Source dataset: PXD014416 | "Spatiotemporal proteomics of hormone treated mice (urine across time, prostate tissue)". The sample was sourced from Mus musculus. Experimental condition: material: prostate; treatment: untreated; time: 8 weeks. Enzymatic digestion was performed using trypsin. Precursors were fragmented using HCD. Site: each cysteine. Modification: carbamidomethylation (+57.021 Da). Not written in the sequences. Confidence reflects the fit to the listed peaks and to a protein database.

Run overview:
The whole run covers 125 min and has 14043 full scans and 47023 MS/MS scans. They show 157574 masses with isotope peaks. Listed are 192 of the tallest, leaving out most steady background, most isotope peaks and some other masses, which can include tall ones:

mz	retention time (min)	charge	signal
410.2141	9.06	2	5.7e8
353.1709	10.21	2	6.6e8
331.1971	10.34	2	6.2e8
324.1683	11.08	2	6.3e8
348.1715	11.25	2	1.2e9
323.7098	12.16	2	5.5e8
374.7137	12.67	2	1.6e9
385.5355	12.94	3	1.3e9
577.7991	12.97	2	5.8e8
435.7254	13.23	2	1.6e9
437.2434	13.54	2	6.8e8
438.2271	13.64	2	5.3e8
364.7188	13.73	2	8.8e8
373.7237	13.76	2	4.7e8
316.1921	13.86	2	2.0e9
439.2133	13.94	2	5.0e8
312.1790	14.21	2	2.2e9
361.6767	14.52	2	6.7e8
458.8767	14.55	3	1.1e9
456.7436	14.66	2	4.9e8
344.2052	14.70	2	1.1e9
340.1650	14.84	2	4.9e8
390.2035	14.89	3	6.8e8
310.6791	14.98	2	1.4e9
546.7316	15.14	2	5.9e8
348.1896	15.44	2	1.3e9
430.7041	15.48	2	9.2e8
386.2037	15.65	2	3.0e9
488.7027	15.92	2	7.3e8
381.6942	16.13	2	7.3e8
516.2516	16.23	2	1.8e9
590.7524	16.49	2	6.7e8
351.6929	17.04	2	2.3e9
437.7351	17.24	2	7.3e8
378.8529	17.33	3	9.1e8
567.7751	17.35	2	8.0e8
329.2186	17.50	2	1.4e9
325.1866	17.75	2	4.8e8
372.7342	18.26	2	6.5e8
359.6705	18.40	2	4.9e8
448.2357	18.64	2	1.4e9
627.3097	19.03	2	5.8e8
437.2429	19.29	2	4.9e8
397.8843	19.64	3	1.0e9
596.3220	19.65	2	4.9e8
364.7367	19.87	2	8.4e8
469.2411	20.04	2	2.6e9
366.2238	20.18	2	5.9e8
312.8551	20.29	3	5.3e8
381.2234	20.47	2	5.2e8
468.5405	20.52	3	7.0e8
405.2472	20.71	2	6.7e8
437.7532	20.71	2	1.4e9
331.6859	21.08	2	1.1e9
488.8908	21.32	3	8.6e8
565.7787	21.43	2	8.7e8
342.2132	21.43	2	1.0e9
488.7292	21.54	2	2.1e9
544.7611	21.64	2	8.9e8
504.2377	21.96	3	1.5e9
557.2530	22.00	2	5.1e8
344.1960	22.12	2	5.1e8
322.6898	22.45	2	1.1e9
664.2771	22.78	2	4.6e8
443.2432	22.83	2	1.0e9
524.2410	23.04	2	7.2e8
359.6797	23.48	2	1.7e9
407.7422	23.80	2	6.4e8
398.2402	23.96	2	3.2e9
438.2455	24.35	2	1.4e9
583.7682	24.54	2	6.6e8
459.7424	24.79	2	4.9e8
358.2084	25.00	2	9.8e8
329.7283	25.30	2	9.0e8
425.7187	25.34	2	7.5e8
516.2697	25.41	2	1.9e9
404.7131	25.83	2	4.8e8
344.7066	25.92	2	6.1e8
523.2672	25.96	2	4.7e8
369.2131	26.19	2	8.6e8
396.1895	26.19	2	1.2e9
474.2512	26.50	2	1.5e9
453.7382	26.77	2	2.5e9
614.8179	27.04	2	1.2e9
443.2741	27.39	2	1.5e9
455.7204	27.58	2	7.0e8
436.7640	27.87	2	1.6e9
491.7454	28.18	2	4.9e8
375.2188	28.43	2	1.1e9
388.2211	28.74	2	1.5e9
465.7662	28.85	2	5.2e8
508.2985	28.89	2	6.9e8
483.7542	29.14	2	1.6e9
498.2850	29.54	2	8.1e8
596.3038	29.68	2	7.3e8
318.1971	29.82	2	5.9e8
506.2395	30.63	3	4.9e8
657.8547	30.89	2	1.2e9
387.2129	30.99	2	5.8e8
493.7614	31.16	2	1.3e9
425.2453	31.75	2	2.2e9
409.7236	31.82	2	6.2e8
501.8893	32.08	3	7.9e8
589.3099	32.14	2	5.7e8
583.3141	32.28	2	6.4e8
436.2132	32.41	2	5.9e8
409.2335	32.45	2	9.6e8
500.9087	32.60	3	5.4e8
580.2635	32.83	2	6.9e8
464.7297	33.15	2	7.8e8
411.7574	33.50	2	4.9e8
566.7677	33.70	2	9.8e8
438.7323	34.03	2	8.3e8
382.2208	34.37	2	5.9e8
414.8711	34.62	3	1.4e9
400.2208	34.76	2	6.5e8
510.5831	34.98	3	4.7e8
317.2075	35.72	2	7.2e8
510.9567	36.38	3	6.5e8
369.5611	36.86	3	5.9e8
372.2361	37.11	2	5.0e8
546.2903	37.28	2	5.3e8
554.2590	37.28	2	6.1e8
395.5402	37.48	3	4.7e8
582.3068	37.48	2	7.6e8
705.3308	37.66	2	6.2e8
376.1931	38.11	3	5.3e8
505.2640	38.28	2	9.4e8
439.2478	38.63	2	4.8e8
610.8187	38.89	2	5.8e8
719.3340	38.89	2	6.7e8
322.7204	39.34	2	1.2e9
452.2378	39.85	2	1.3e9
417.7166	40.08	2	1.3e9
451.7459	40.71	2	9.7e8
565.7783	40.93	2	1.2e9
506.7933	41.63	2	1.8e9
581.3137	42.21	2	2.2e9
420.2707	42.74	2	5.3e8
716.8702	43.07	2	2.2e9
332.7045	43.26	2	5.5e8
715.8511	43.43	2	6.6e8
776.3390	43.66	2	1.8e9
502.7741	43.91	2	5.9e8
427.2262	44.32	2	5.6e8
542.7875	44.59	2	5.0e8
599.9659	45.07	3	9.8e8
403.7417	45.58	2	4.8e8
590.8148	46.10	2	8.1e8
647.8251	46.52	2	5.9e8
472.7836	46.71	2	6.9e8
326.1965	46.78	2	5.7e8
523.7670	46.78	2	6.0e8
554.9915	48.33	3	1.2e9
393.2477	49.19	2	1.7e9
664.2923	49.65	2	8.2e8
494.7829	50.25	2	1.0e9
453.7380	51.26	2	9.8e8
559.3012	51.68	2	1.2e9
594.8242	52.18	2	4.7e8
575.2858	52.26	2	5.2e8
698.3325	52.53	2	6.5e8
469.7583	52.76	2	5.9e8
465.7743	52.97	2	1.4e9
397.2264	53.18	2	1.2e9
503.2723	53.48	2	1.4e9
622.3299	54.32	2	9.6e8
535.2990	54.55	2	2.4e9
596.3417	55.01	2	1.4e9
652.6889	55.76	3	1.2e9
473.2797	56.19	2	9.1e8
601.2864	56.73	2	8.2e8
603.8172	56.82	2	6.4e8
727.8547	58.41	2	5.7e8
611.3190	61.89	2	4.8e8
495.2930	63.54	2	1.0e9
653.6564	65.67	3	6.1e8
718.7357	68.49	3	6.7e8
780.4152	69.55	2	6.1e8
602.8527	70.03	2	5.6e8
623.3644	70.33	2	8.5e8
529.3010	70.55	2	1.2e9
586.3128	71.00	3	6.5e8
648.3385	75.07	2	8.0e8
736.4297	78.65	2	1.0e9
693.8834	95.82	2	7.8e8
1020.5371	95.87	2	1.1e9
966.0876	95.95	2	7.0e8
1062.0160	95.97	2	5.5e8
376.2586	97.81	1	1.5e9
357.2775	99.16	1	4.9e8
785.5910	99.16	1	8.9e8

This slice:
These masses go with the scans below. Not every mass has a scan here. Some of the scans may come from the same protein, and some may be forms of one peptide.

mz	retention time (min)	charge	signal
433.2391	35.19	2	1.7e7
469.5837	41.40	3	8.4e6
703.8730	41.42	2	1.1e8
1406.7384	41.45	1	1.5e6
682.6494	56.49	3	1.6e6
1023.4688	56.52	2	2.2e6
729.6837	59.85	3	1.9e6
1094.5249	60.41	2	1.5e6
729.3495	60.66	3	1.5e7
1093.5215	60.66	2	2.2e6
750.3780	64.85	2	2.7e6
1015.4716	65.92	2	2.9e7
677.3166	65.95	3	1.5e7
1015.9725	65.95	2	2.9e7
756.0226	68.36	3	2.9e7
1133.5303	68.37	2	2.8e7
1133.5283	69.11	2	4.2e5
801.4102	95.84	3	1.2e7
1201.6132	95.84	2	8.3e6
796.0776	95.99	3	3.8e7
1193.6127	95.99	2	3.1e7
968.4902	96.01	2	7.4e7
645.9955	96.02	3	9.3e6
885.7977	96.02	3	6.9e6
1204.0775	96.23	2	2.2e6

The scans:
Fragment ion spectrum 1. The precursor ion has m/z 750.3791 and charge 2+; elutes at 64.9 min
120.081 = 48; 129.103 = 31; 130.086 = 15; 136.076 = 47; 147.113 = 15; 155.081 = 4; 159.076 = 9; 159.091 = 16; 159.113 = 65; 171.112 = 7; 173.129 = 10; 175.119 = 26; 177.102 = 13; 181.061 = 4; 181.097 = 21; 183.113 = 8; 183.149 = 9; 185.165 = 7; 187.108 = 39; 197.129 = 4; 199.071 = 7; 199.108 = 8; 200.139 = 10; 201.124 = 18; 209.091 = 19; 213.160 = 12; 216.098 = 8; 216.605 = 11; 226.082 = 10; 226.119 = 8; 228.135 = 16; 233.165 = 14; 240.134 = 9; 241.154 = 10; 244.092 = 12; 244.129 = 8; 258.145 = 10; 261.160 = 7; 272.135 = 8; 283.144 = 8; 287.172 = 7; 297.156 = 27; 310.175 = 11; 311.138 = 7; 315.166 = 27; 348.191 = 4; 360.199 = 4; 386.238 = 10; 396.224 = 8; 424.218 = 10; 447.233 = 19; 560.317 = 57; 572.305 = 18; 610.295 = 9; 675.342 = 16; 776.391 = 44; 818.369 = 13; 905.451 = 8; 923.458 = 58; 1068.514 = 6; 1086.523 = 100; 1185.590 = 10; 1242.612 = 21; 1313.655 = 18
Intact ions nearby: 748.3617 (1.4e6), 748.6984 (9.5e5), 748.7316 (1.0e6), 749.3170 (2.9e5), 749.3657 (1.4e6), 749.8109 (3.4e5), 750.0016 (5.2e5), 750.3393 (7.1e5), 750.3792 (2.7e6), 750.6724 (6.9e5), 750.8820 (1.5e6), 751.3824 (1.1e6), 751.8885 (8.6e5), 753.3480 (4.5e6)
Rank 1: SVAGVYFTDISANR [0.99]
Fragment assignments: 175.119 (y(1)), 360.199 (y(3)), 447.233 (y(4)), 560.317 (y(5)), 675.342 (y(6)), 776.391 (y(7)), 923.458 (y(8)), 1086.523 (y(9)), 1185.590 (y(10)), 1242.612 (y(11)), 1313.655 (y(12)), 187.108 (b(2)), 258.145 (b(3)), 315.166 (b(4)), 272.135 (y(2)-17), 905.451 (y(8)-18), 1068.514 (y(9)-18), 240.134 (b(3)-18), 297.156 (b(4)-18), 396.224 (b(5)-18), 159.113 (a(2)), 287.172 (a(4)), 159.076 (int SA), 171.112 (int VA), 173.129 (int IS-28), 183.113 (int IS-18), 201.124 (int IS), 228.135 (int VAG), 283.144 (int YF-28), 311.138 (int YF), 120.081 (Imm-F), 136.076 (Imm-Y)

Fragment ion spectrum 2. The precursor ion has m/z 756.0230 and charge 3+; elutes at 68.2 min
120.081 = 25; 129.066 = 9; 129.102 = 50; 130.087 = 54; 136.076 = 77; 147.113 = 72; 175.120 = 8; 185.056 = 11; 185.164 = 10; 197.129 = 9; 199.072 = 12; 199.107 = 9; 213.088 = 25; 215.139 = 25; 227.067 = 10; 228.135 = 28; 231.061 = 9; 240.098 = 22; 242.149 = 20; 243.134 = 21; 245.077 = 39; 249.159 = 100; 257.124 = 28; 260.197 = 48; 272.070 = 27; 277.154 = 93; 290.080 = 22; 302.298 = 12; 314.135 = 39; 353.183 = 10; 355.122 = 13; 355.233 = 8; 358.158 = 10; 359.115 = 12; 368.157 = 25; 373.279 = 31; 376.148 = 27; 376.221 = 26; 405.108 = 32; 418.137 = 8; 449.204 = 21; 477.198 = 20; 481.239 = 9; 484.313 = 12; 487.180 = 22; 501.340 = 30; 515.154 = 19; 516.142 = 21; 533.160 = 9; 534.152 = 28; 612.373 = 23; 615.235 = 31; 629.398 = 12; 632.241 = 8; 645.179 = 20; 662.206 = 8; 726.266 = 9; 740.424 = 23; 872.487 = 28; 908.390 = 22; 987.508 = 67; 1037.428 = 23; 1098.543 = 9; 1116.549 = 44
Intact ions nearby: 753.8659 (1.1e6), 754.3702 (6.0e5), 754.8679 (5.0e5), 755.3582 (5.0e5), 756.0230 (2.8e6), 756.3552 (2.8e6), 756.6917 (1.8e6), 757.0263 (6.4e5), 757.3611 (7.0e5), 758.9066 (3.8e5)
Rank 1: LYVQCEDELEDDQQQLLK [0.99]
Fragment assignments: 147.113 (y(1)), 260.197 (y(2)), 373.279 (y(3)), 501.340 (y(4)), 629.398 (y(5)), 872.487 (y(7)), 987.508 (y(8)), 1116.549 (y(9)), 277.154 (b(2)), 376.221 (b(3)), 908.390 (b(7)), 1037.428 (b(8)), 129.102 (y(1)-18), 130.087 (y(1)-17), 484.313 (y(4)-17), 612.373 (y(5)-17), 740.424 (y(6)-17), 1098.543 (y(9)-18), 249.159 (a(2)), 215.139 (int EL-28), 227.067 (int ED-18), 228.135 (int VQ), 231.061 (int DD), 242.149 (int QL), 243.134 (int EL), 245.077 (int ED), 257.124 (int QQ), 272.070 (int CE-18), 290.080 (int CE), 355.233 (int QLL), 358.158 (int DEL), 405.108 (int CED), 418.137 (int QCE), 487.180 (int DDQQ), 534.152 (int CEDE), 136.076 (Imm-Y)

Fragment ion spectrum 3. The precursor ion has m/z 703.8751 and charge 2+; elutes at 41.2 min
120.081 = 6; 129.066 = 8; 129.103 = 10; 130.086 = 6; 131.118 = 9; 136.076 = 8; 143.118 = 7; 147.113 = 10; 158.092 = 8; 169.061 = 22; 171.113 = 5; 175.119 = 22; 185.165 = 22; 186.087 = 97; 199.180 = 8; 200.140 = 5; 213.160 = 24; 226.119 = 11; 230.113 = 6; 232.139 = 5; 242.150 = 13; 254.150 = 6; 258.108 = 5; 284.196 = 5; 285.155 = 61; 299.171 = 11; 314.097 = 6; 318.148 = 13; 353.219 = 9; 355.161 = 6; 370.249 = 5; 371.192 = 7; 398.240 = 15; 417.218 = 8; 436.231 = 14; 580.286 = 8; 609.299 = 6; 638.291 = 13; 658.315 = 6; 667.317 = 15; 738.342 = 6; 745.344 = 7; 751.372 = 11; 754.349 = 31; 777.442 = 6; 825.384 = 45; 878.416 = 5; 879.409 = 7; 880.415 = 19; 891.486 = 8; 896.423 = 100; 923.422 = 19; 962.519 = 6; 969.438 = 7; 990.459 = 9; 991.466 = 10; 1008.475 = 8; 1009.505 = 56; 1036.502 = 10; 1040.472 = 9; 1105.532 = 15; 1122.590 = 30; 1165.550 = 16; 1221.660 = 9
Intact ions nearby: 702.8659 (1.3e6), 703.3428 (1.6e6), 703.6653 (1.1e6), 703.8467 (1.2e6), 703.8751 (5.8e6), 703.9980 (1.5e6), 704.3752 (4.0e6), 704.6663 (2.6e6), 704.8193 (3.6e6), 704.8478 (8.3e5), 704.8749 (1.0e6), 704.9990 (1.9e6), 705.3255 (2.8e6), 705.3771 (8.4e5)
Rank 1: GQVLIAASSYGQGR [0.99]
Fragment assignments: 175.119 (y(1)), 232.139 (y(2)), 417.218 (y(4)), 580.286 (y(5)), 667.317 (y(6)), 754.349 (y(7)), 825.384 (y(8)), 896.423 (y(9)), 1009.505 (y(10)), 1122.590 (y(11)), 1221.660 (y(12)), 186.087 (b(2)), 285.155 (b(3)), 398.240 (b(4)), 878.416 (y(9)-18), 169.061 (b(2)-17), 158.092 (a(2)), 185.165 (int VL-28), 213.160 (int VL), 230.113 (int AAS), 136.076 (Imm-Y)

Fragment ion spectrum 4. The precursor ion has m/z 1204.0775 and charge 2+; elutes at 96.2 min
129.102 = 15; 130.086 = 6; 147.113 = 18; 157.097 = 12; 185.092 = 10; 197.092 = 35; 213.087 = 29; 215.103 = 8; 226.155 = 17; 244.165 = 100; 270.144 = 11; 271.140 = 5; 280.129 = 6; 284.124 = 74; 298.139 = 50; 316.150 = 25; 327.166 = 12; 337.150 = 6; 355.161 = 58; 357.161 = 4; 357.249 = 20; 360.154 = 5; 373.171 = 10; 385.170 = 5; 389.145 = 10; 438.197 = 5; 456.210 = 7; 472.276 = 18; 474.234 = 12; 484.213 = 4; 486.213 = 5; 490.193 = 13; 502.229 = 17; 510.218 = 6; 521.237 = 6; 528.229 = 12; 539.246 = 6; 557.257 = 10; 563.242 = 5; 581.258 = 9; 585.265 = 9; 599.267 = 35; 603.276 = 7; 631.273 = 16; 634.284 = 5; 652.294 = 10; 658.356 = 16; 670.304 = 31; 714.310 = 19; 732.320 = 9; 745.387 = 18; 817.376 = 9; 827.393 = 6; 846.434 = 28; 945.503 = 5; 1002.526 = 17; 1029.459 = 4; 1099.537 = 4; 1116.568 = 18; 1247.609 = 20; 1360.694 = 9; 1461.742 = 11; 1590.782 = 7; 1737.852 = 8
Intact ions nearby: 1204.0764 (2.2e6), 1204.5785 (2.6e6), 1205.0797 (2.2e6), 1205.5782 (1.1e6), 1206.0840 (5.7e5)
Rank 1: [+42.0106]-ATTPDAAFETLMNGVTSWDLPK [0.99]
Fragment assignments: 147.113 (y(1)), 244.165 (y(2)), 357.249 (y(3)), 472.276 (y(4)), 658.356 (y(5)), 745.387 (y(6)), 846.434 (y(7)), 945.503 (y(8)), 1002.526 (y(9)), 1116.568 (y(10)), 1247.609 (y(11)), 1360.694 (y(12)), 1461.742 (y(13)), 1590.782 (y(14)), 1737.852 (y(15)), 215.103 (b(2)), 316.150 (b(3)), 528.229 (b(5)), 599.267 (b(6)), 670.304 (b(7)), 817.376 (b(8)), 129.102 (y(1)-18), 130.086 (y(1)-17), 226.155 (y(2)-18), 1099.537 (y(10)-17), 197.092 (b(2)-18), 298.139 (b(3)-18), 510.218 (b(5)-18), 581.258 (b(6)-18), 652.294 (b(7)-18), 1029.459 (b(10)-18), 157.097 (int GV), 185.092 (int PD-28), 213.087 (int PD), 271.140 (int NGV), 284.124 (int PDA), 355.161 (int PDAA), 385.170 (int TPDA), 389.145 (int SWD), 474.234 (int VTSW), 490.193 (int TSWD), 502.229 (int SWDL), 631.273 (int PDAAFE)

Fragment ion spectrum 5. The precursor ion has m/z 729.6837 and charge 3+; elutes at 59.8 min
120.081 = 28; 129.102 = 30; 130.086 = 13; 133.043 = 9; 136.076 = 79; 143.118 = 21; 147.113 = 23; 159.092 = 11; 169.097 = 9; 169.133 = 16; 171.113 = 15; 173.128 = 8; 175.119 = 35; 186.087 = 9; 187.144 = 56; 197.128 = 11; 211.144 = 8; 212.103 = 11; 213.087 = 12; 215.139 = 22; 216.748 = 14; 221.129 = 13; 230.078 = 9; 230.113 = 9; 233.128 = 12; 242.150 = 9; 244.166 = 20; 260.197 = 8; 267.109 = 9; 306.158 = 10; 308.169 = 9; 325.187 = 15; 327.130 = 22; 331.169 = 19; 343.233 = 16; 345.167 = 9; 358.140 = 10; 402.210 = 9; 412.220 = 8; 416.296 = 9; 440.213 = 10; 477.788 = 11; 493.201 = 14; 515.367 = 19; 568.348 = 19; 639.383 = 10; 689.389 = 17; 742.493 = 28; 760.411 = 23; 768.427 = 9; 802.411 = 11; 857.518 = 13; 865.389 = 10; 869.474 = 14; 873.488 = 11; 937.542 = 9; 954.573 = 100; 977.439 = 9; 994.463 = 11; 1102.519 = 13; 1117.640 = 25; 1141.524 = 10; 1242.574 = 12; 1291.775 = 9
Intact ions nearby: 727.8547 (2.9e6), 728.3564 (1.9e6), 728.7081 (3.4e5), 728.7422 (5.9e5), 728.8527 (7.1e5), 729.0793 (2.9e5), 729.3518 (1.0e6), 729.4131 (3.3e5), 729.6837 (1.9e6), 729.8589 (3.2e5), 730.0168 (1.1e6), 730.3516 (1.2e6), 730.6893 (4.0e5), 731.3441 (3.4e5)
Rank 1: NPYSSCMTQYPDNIVLKR isolated at M+1 [0.85]
Fragment assignments: 175.119 (y(1)), 416.296 (y(3)), 515.367 (y(4)), 742.493 (y(6)), 857.518 (y(7)), 954.573 (y(8)), 477.788 (y(8)(2+)), 1117.640 (y(9)), 212.103 (b(2)), 937.542 (y(8)-17), 358.140 (b(3)-17), 327.130 (int PDN), 440.213 (int PDNI), 133.043 (Imm-C(cam)), 136.076 (Imm-Y)

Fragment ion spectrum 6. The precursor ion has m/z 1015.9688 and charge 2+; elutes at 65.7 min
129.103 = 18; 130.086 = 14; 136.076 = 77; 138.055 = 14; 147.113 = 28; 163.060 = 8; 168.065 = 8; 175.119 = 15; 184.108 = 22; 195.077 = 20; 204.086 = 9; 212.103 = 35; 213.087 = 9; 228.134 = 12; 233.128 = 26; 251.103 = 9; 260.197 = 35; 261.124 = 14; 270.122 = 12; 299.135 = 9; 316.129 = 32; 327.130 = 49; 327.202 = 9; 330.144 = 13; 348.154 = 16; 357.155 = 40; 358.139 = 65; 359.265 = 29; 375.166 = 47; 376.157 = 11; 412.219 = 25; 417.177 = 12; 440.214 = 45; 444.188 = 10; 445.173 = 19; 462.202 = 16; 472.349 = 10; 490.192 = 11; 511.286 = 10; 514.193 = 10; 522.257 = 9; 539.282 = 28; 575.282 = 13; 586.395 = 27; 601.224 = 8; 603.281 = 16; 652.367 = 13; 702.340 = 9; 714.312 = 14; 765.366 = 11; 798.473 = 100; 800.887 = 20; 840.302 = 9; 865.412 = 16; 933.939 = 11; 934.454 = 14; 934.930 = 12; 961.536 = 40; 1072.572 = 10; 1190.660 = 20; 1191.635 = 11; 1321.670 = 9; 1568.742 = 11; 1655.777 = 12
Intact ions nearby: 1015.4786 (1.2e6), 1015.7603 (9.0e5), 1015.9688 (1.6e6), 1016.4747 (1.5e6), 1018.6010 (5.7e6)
Rank 1: NPYSSCMTQYPDNIVLK isolated at M+1 [0.99]
Fragment assignments: 147.113 (y(1)), 260.197 (y(2)), 359.265 (y(3)), 472.349 (y(4)), 586.395 (y(5)), 798.473 (y(7)), 961.536 (y(8)), 1568.742 (y(13)), 1655.777 (y(14)), 212.103 (b(2)), 375.166 (b(3)), 462.202 (b(4)), 840.302 (b(7)), 129.103 (y(1)-18), 130.086 (y(1)-17), 1072.572 (y(9)-17), 195.077 (b(2)-17), 357.155 (b(3)-18), 358.139 (b(3)-17), 444.188 (b(4)-18), 445.173 (b(4)-17), 184.108 (a(2)), 213.087 (int PD), 228.134 (int NI), 233.128 (int PY-28), 251.103 (int YS), 261.124 (int PY), 327.130 (int PDN), 327.202 (int NIV), 330.144 (int PYS-18), 348.154 (int PYS), 440.214 (int PDNI), 490.192 (int YPDN), 539.282 (int PDNIV), 652.367 (int PDNIVL), 136.076 (Imm-Y)

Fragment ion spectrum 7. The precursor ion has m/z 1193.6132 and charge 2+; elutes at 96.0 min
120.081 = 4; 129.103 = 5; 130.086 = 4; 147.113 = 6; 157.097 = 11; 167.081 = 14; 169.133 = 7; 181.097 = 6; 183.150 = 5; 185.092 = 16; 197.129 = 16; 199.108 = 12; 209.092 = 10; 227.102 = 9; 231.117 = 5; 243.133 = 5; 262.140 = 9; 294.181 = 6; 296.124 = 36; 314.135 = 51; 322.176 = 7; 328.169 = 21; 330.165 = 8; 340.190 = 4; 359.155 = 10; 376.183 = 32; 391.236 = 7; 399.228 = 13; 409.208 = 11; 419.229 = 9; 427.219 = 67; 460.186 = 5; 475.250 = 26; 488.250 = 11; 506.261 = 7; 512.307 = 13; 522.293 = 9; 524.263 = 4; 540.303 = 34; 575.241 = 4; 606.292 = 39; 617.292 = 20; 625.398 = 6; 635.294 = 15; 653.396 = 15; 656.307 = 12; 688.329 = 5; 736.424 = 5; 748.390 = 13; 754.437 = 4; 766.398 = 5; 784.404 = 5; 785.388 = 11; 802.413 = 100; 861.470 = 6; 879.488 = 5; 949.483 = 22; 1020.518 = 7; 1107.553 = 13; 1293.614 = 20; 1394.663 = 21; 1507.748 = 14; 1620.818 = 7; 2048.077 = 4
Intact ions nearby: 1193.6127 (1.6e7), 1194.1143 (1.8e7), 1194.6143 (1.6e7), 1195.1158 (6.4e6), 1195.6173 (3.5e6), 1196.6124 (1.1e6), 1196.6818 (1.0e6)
Rank 1: EPIPSELLLTGESAFPVMVNDK [0.99]
Fragment assignments: 147.113 (y(1)), 262.140 (y(2)), 376.183 (y(3)), 475.250 (y(4)), 606.292 (y(5)), 802.413 (y(7)), 949.483 (y(8)), 1020.518 (y(9)), 1107.553 (y(10)), 1293.614 (y(12)), 1394.663 (y(13)), 1507.748 (y(14)), 1620.818 (y(15)), 227.102 (b(2)), 340.190 (b(3)), 766.398 (b(7)), 879.488 (b(8)), 129.103 (y(1)-18), 130.086 (y(1)-17), 359.155 (y(3)-17), 688.329 (y(6)-17), 784.404 (y(7)-18), 785.388 (y(7)-17), 209.092 (b(2)-18), 322.176 (b(3)-18), 419.229 (b(4)-18), 506.261 (b(5)-18), 748.390 (b(7)-18), 861.470 (b(8)-18), 199.108 (a(2)), 157.097 (int PS-28), 167.081 (int PS-18), 169.133 (int PV-28), 185.092 (int PS), 197.129 (int PV), 231.117 (int VM), 243.133 (int EL), 296.124 (int PSE-18), 314.135 (int PSE), 328.169 (int PVM), 330.165 (int SEL), 427.219 (int IPSE), 460.186 (int MVND), 540.303 (int PSELL), 656.307 (int PVMVND), 120.081 (Imm-F)

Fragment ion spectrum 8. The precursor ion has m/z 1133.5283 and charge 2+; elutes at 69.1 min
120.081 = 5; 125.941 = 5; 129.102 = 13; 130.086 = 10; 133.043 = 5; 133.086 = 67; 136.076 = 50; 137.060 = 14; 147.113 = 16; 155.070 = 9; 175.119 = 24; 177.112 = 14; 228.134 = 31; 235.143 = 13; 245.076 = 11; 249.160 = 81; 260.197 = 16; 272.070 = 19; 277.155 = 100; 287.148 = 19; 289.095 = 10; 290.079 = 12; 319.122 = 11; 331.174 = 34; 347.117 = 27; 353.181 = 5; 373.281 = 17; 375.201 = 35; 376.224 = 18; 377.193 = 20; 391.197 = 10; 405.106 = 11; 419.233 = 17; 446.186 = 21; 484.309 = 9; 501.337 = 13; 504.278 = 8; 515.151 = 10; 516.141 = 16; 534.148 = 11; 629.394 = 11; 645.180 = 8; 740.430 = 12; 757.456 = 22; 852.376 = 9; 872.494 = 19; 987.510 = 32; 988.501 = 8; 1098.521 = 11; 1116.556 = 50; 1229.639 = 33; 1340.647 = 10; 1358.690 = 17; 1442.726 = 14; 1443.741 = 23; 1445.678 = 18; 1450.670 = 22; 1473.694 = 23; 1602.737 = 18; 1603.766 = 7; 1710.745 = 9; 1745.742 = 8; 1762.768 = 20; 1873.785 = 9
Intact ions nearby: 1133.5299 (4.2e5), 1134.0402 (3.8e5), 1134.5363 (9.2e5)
The same neutral mass as scan 2, in a different charge state. The peaks in common include scan 2's y(1), y(2), y(3), y(4), y(5), y(7), y(8) and y(9).
Rank 1: LYVQCEDELEDDQQQLLK [0.99]
Fragment assignments: 147.113 (y(1)), 260.197 (y(2)), 373.281 (y(3)), 501.337 (y(4)), 629.394 (y(5)), 757.456 (y(6)), 872.494 (y(7)), 987.510 (y(8)), 1116.556 (y(9)), 1229.639 (y(10)), 1358.690 (y(11)), 1473.694 (y(12)), 1602.737 (y(13)), 1762.768 (y(14)), 277.155 (b(2)), 376.224 (b(3)), 504.278 (b(4)), 129.102 (y(1)-18), 130.086 (y(1)-17), 484.309 (y(4)-17), 740.430 (y(6)-17), 1098.521 (y(9)-18), 1340.647 (y(11)-18), 1745.742 (y(14)-17), 1873.785 (y(15)-17), 249.160 (a(2)), 228.134 (int VQ), 245.076 (int ED), 272.070 (int CE-18), 289.095 (int QC), 290.079 (int CE), 391.197 (int YVQ), 405.106 (int CED), 534.148 (int CEDE), 133.043 (Imm-C(cam)), 136.076 (Imm-Y)

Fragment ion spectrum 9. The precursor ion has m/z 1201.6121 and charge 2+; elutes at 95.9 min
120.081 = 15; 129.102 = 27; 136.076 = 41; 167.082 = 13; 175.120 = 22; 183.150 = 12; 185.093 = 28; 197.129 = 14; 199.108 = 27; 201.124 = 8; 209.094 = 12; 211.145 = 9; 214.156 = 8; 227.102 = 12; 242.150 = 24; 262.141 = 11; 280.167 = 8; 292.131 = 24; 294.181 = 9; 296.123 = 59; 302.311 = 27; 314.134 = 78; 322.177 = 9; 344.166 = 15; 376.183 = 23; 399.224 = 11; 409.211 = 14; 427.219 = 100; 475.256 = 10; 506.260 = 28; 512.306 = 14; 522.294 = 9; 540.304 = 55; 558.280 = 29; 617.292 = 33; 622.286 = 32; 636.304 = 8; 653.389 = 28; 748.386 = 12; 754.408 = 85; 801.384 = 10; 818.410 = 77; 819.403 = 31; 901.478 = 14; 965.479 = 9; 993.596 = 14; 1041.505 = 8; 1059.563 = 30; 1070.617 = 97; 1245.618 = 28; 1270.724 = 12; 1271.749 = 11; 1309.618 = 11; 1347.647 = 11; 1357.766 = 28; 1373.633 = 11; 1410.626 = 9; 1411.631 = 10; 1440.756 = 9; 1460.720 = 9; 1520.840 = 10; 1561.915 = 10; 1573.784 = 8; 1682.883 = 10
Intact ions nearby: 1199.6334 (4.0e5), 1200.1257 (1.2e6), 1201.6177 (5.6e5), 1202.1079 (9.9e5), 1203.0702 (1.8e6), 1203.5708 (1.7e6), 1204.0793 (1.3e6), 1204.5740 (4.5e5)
Relative to scan 7, this peptide measures about 16.00 Da heavier. Shared peaks include that scan's b(2), y(2), y(3) and y(4). Shifted by that mass: that scan's y(5) to 622.286, y(7) to 818.410, y(8) to 965.479, y(12) to 1309.618.
Rank 1: EPIPSELLLTGESAFPVM[+15.9949]VNDK [0.90]
Fragment assignments: 262.141 (y(2)), 376.183 (y(3)), 475.256 (y(4)), 622.286 (y(5)), 818.410 (y(7)), 965.479 (y(8)), 1309.618 (y(12)), 227.102 (b(2)), 129.102 (y(1)-18), 754.408 (y(7)-64), 801.384 (y(7)-17), 901.478 (y(8)-64), 1245.618 (y(12)-64), 209.094 (b(2)-18), 322.177 (b(3)-18), 506.260 (b(5)-18), 748.386 (b(7)-18), 199.108 (a(2)), 296.123 (int PSE-18), 314.134 (int PSE), 344.166 (int PVM[+15.9949]), 427.219 (int IPSE), 540.304 (int PSELL), 653.389 (int PSELLL), 120.081 (Imm-F)

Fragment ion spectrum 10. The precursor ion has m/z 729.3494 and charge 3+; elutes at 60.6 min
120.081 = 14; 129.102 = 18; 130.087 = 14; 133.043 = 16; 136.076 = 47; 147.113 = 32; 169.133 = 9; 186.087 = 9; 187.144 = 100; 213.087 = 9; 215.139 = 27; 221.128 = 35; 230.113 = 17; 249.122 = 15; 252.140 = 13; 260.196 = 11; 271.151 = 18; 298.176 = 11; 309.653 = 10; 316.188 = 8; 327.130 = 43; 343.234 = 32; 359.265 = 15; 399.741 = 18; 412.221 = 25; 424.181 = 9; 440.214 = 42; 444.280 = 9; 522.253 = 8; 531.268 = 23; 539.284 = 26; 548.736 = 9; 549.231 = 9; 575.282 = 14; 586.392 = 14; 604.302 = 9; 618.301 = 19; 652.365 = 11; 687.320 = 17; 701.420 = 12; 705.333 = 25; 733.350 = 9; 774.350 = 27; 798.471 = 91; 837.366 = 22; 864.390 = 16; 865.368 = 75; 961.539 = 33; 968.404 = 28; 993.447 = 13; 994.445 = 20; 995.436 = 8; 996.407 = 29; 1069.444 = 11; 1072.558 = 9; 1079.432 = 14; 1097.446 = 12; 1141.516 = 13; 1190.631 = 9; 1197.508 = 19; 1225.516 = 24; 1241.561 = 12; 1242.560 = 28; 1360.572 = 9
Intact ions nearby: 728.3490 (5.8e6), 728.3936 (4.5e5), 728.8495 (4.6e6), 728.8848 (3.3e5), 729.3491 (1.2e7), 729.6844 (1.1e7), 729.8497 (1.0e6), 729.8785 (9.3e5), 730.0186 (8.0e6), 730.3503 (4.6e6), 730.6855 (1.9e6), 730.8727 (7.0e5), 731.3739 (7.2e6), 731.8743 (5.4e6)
Rank 1: RNPYSSCMTQYPDNIVLK [0.99]
Fragment assignments: 147.113 (y(1)), 260.196 (y(2)), 359.265 (y(3)), 586.392 (y(5)), 701.420 (y(6)), 798.471 (y(7)), 399.741 (y(7)(2+)), 961.539 (y(8)), 1190.631 (y(10)), 271.151 (b(2)), 531.268 (b(4)), 618.301 (b(5)), 309.653 (b(5)(2+)), 705.333 (b(6)), 865.368 (b(7)), 996.407 (b(8)), 1097.446 (b(9)), 549.231 (b(9)(2+)), 1225.516 (b(10)), 129.102 (y(1)-18), 130.087 (y(1)-17), 1072.558 (y(9)-17), 687.320 (b(6)-18), 424.181 (b(7)-18(2+)), 1079.432 (b(9)-18), 837.366 (a(7)), 968.404 (a(8)), 1197.508 (a(10)), 213.087 (int PD), 230.113 (int TQ), 327.130 (int PDN), 440.214 (int PDNI), 539.284 (int PDNIV), 652.365 (int PDNIVL), 133.043 (Imm-C(cam)), 136.076 (Imm-Y)

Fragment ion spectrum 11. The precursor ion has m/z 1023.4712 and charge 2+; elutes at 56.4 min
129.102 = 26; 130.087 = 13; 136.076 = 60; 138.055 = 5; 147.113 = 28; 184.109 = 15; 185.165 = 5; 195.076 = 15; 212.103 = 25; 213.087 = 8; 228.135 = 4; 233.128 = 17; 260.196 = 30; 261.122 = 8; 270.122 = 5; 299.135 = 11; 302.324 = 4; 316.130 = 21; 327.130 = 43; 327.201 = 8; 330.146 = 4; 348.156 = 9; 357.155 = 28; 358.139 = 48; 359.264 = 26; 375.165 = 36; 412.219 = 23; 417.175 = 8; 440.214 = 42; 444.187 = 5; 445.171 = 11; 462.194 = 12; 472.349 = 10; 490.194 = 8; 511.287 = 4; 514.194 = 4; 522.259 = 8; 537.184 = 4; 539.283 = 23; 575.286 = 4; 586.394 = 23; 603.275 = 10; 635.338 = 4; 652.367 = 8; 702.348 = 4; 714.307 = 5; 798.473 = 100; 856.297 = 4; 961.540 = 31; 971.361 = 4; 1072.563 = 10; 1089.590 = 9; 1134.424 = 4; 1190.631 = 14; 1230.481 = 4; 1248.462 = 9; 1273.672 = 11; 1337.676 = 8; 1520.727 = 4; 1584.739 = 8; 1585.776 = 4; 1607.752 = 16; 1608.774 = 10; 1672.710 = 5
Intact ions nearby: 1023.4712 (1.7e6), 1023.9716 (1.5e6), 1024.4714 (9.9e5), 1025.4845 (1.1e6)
Compared with scan 10, the neutral mass is about 140.10 Da lighter. Recurring here: that scan's y(1), y(2), y(3), y(5), y(7), y(8) and y(10). Shifted by that mass: scan 10's b(8) to 856.297 (b(7) here).
Rank 1: NPYSSCM[+15.9949]TQYPDNIVLK [0.99]
Fragment assignments: 147.113 (y(1)), 260.196 (y(2)), 359.264 (y(3)), 472.349 (y(4)), 586.394 (y(5)), 798.473 (y(7)), 961.540 (y(8)), 1089.590 (y(9)), 1190.631 (y(10)), 1337.676 (y(11)), 1584.739 (y(13)), 212.103 (b(2)), 375.165 (b(3)), 462.194 (b(4)), 856.297 (b(7)), 1248.462 (b(10)), 129.102 (y(1)-18), 130.087 (y(1)-17), 1072.563 (y(9)-17), 1273.672 (y(11)-64), 195.076 (b(2)-17), 357.155 (b(3)-18), 358.139 (b(3)-17), 444.187 (b(4)-18), 445.171 (b(4)-17), 184.109 (a(2)), 213.087 (int PD), 228.135 (int NI), 233.128 (int PY-28), 261.122 (int PY), 327.130 (int PDN), 327.201 (int NIV), 330.146 (int PYS-18), 348.156 (int PYS), 440.214 (int PDNI), 490.194 (int YPDN), 539.283 (int PDNIV), 652.367 (int PDNIVL), 136.076 (Imm-Y)

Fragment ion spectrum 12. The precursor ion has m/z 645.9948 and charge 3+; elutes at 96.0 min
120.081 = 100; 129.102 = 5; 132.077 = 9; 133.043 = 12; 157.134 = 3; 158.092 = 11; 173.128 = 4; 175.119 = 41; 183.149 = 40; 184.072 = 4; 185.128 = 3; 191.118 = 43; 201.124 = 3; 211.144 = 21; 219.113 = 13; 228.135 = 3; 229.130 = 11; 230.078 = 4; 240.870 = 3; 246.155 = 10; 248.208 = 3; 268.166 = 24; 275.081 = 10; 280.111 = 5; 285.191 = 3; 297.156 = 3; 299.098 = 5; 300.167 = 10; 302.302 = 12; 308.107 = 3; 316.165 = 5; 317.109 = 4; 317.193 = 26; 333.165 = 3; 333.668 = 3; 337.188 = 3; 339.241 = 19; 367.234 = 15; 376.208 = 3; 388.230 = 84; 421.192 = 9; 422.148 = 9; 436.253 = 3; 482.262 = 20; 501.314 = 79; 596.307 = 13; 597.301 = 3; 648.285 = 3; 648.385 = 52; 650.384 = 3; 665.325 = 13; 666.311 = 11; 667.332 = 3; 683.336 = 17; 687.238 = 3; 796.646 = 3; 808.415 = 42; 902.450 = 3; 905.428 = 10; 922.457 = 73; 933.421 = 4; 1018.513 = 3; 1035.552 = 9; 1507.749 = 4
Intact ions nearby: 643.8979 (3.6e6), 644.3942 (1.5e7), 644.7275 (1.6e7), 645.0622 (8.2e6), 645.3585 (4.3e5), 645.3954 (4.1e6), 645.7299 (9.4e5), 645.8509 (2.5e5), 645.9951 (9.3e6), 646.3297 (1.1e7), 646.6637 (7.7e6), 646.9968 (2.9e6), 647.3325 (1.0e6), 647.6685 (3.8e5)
Rank 1: AFPLGVDNSLNCFLAAAR [0.99]
Fragment assignments: 175.119 (y(1)), 246.155 (y(2)), 317.193 (y(3)), 388.230 (y(4)), 501.314 (y(5)), 648.385 (y(6)), 808.415 (y(7)), 922.457 (y(8)), 219.113 (b(2)), 316.165 (b(3)), 158.092 (y(1)-17), 229.130 (y(2)-17), 300.167 (y(3)-17), 905.428 (y(8)-17), 1018.513 (y(9)-17), 191.118 (a(2)), 157.134 (int LA-28), 173.128 (int SL-28), 183.149 (int PL-28), 185.128 (int LA), 201.124 (int SL), 211.144 (int PL), 228.135 (int LN), 230.078 (int DN), 268.166 (int PLG), 275.081 (int NC), 280.111 (int CF-28), 299.098 (int DNS-18), 308.107 (int CF), 317.109 (int DNS), 367.234 (int PLGV), 421.192 (int CFL), 422.148 (int NCF), 482.262 (int PLGVD), 596.307 (int PLGVDN), 120.081 (Imm-F), 133.043 (Imm-C(cam))

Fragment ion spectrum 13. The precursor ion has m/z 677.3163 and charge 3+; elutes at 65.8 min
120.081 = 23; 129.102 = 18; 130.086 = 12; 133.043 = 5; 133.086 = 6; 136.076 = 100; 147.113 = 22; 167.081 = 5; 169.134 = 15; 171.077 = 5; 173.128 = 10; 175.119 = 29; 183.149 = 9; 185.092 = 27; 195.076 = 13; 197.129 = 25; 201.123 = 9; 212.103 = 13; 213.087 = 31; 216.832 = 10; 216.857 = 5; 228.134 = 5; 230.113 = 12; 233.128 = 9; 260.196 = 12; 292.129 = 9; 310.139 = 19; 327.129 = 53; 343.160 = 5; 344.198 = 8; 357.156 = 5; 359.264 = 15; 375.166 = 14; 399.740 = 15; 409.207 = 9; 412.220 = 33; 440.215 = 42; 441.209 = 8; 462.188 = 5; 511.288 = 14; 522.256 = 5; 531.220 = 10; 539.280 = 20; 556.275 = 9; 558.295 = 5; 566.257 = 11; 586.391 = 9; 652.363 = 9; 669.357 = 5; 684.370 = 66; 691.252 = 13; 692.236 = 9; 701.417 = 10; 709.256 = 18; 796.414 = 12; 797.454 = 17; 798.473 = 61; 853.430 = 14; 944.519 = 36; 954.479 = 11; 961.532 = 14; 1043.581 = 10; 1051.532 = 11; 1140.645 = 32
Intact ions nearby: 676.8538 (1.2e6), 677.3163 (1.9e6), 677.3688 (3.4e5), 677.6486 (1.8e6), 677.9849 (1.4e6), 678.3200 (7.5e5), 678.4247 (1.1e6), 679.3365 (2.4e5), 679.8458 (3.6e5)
Against scan 11, the neutral mass is about 16.00 Da lighter. Recurring here: that scan's b(2), b(3), y(1), y(2), y(3), y(5), y(7) and y(8).
Rank 1: NPYSSCMTQYPDNIVLK [0.99]
Fragment assignments: 147.113 (y(1)), 260.196 (y(2)), 359.264 (y(3)), 586.391 (y(5)), 701.417 (y(6)), 798.473 (y(7)), 399.740 (y(7)(2+)), 961.532 (y(8)), 212.103 (b(2)), 375.166 (b(3)), 709.256 (b(6)), 129.102 (y(1)-18), 130.086 (y(1)-17), 944.519 (y(8)-17), 195.076 (b(2)-17), 357.156 (b(3)-18), 531.220 (b(5)-18), 691.252 (b(6)-18), 692.236 (b(6)-17), 327.129 (int PDN), 343.160 (int DNI), 440.215 (int PDNI), 539.280 (int PDNIV), 652.363 (int PDNIVL), 133.043 (Imm-C(cam)), 136.076 (Imm-Y)

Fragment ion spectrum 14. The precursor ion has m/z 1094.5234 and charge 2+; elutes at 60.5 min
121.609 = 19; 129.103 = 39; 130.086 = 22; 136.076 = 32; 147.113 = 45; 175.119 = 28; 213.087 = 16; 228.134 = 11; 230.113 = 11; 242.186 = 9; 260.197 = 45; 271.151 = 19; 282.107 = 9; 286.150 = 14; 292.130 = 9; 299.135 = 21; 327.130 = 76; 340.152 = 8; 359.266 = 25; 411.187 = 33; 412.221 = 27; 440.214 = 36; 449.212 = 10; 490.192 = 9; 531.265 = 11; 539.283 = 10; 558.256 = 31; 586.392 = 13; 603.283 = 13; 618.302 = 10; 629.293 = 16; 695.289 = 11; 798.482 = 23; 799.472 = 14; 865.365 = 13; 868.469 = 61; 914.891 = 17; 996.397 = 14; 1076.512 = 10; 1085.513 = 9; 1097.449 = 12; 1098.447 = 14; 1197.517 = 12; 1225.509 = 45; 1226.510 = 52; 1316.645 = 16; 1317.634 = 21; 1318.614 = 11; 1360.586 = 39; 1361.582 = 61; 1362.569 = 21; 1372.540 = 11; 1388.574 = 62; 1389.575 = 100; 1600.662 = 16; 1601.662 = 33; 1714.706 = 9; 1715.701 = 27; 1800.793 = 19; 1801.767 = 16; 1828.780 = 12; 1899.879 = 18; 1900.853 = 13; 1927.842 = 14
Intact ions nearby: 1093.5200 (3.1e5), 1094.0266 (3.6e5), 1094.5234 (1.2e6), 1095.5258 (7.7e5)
Rank 1: RNPYSSCMTQ[+0.9840]YPDNIVLK isolated at M+1 [0.50]; or RNPYSSCMTQYPDNIVLK isolated at M+2 [0.40]
Fragment assignments for the first candidate: 147.113 (y(1)), 260.197 (y(2)), 359.266 (y(3)), 586.392 (y(5)), 798.482 (y(7)), 271.151 (b(2)), 531.265 (b(4)), 618.302 (b(5)), 865.365 (b(7)), 996.397 (b(8)), 1097.449 (b(9)), 1226.510 (b(10)), 1389.575 (b(11)), 695.289 (b(11)(2+)), 1601.662 (b(13)), 1715.701 (b(14)), 1828.780 (b(15)), 914.891 (b(15)(2+)), 1927.842 (b(16)), 129.103 (y(1)-18), 130.086 (y(1)-17), 242.186 (y(2)-18), 1899.879 (y(16)-17), 1372.540 (b(11)-17), 1085.513 (precursor-17(2+)), 327.130 (int PDN), 440.214 (int PDNI), 490.192 (int YPDN), 539.283 (int PDNIV), 136.076 (Imm-Y), 1098.447 (b(9)+i)

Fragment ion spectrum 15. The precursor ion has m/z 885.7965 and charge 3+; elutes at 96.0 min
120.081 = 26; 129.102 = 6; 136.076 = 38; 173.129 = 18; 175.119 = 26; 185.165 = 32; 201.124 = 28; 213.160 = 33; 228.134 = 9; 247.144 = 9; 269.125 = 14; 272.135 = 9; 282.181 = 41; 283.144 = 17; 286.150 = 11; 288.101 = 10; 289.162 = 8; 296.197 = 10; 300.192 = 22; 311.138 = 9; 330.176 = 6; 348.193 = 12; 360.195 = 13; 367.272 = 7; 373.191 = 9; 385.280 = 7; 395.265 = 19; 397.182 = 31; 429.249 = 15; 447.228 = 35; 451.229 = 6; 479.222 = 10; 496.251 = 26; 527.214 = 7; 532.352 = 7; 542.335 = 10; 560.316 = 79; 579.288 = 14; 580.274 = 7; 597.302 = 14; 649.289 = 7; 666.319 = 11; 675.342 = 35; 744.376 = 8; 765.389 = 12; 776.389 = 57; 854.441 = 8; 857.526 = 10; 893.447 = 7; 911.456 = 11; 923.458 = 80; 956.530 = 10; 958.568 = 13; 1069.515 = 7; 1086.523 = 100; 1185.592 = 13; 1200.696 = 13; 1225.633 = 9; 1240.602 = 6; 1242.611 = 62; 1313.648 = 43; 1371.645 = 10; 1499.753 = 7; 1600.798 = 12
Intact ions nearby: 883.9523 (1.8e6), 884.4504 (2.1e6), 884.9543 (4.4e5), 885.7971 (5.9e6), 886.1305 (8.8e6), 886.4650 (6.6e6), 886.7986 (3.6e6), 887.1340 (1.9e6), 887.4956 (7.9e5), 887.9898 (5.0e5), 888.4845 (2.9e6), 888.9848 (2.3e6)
Relative to scan 1, this peptide measures about 1155.62 Da heavier. Shared peaks include scan 1's y(5), y(6), y(7), y(8), y(9), y(10), y(11) and y(12).
Rank 1: VLSIFPGNQVTSVAGVYFTDISANR [0.99]
Fragment assignments: 175.119 (y(1)), 289.162 (y(2)), 360.195 (y(3)), 447.228 (y(4)), 560.316 (y(5)), 675.342 (y(6)), 776.389 (y(7)), 923.458 (y(8)), 1086.523 (y(9)), 1185.592 (y(10)), 1242.611 (y(11)), 1313.648 (y(12)), 1499.753 (y(14)), 1600.798 (y(15)), 213.160 (b(2)), 300.192 (b(3)), 272.135 (y(2)-17), 282.181 (b(3)-18), 395.265 (b(4)-18), 542.335 (b(5)-18), 185.165 (a(2)), 173.129 (int LS-28), 201.124 (int LS), 228.134 (int QV), 269.125 (int PGN), 283.144 (int YF-28), 311.138 (int YF), 348.193 (int SIF), 397.182 (int PGNQ), 496.251 (int PGNQV), 527.214 (int YFTD), 597.302 (int PGNQVT), 120.081 (Imm-F), 136.076 (Imm-Y)

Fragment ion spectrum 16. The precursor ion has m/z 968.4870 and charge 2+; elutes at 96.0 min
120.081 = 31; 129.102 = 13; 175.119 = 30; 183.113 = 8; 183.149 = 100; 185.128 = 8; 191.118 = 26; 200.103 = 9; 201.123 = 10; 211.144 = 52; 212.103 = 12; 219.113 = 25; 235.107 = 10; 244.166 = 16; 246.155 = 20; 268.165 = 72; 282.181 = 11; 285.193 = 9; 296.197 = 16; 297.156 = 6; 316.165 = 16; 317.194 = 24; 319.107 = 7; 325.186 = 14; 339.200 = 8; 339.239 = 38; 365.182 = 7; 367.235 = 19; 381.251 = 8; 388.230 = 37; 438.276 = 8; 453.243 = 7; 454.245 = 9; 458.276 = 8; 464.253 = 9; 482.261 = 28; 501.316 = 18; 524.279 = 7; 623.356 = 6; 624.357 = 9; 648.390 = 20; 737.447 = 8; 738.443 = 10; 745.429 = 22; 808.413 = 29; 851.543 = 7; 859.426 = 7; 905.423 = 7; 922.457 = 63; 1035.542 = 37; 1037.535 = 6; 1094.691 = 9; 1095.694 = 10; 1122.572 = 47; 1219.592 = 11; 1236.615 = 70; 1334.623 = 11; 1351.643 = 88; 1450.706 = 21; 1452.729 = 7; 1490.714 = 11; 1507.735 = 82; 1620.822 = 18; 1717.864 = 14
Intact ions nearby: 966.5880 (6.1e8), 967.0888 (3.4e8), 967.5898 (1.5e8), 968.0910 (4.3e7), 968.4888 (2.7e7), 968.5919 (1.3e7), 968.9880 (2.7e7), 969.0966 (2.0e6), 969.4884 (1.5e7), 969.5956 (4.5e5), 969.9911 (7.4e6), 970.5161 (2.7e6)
The same neutral mass as scan 12, at another charge and at about the same time. Recurring here: that scan's b(3), y(1), y(2), y(3), y(4), y(5), y(7) and y(8).
Rank 1: AFPLGVDNSLNCFLAAAR [0.99]
Fragment assignments: 175.119 (y(1)), 246.155 (y(2)), 317.194 (y(3)), 388.230 (y(4)), 501.316 (y(5)), 808.413 (y(7)), 922.457 (y(8)), 1035.542 (y(9)), 1122.572 (y(10)), 1236.615 (y(11)), 1351.643 (y(12)), 1450.706 (y(13)), 1507.735 (y(14)), 1620.822 (y(15)), 1717.864 (y(16)), 219.113 (b(2)), 316.165 (b(3)), 905.423 (y(8)-17), 1219.592 (y(11)-17), 1334.623 (y(12)-17), 1490.714 (y(14)-17), 191.118 (a(2)), 183.113 (int SL-18), 183.149 (int PL-28), 185.128 (int LA), 201.123 (int SL), 211.144 (int PL), 268.165 (int PLG), 367.235 (int PLGV), 482.261 (int PLGVD), 120.081 (Imm-F)

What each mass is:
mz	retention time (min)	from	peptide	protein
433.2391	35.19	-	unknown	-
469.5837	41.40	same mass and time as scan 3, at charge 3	GQVLIAASSYGQGR	Tcaf3
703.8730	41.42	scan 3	GQVLIAASSYGQGR	Tcaf3
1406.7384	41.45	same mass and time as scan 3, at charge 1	GQVLIAASSYGQGR	Tcaf3
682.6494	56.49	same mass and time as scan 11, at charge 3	NPYSSCM[+15.9949]TQYPDNIVLK	Tcaf3
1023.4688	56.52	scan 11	NPYSSCM[+15.9949]TQYPDNIVLK	Tcaf3
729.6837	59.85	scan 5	NPYSSCMTQYPDNIVLKR isolated at M+1	Tcaf3
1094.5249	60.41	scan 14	RNPYSSCMTQ[+0.9840]YPDNIVLK isolated at M+1 (uncertain)	Tcaf3
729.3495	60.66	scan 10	RNPYSSCMTQYPDNIVLK	Tcaf3
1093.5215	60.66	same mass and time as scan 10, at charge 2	RNPYSSCMTQYPDNIVLK	Tcaf3
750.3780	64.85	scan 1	SVAGVYFTDISANR	Tcaf3
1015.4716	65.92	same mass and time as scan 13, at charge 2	NPYSSCMTQYPDNIVLK	Tcaf3
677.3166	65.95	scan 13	NPYSSCMTQYPDNIVLK	Tcaf3
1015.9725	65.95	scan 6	NPYSSCMTQYPDNIVLK isolated at M+1	Tcaf3
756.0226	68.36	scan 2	LYVQCEDELEDDQQQLLK	Tcaf3
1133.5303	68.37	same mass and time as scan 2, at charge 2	LYVQCEDELEDDQQQLLK	Tcaf3
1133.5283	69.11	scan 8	LYVQCEDELEDDQQQLLK	Tcaf3
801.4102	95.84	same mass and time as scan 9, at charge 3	EPIPSELLLTGESAFPVM[+15.9949]VNDK	Tcaf3
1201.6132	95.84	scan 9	EPIPSELLLTGESAFPVM[+15.9949]VNDK	Tcaf3
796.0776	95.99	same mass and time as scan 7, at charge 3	EPIPSELLLTGESAFPVMVNDK	Tcaf3
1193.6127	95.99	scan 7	EPIPSELLLTGESAFPVMVNDK	Tcaf3
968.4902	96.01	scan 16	AFPLGVDNSLNCFLAAAR	Tcaf3
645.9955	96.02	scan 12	AFPLGVDNSLNCFLAAAR	Tcaf3
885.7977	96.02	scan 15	VLSIFPGNQVTSVAGVYFTDISANR	Tcaf3
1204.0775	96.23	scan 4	[+42.0106]-ATTPDAAFETLMNGVTSWDLPK	Tcaf3

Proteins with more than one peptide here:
- Scans 1, 2, 3, 4, 5, 6, 7, 8, 9, 10, 11, 12, 13, 14, 15 and 16: 10 peptides of TRPM8 channel-associated factor 3 (Tcaf3, Q6QR59). These scans cover residues 2-59, 167-191, 205-222, 245-262 and 369-387 of its 914 residues.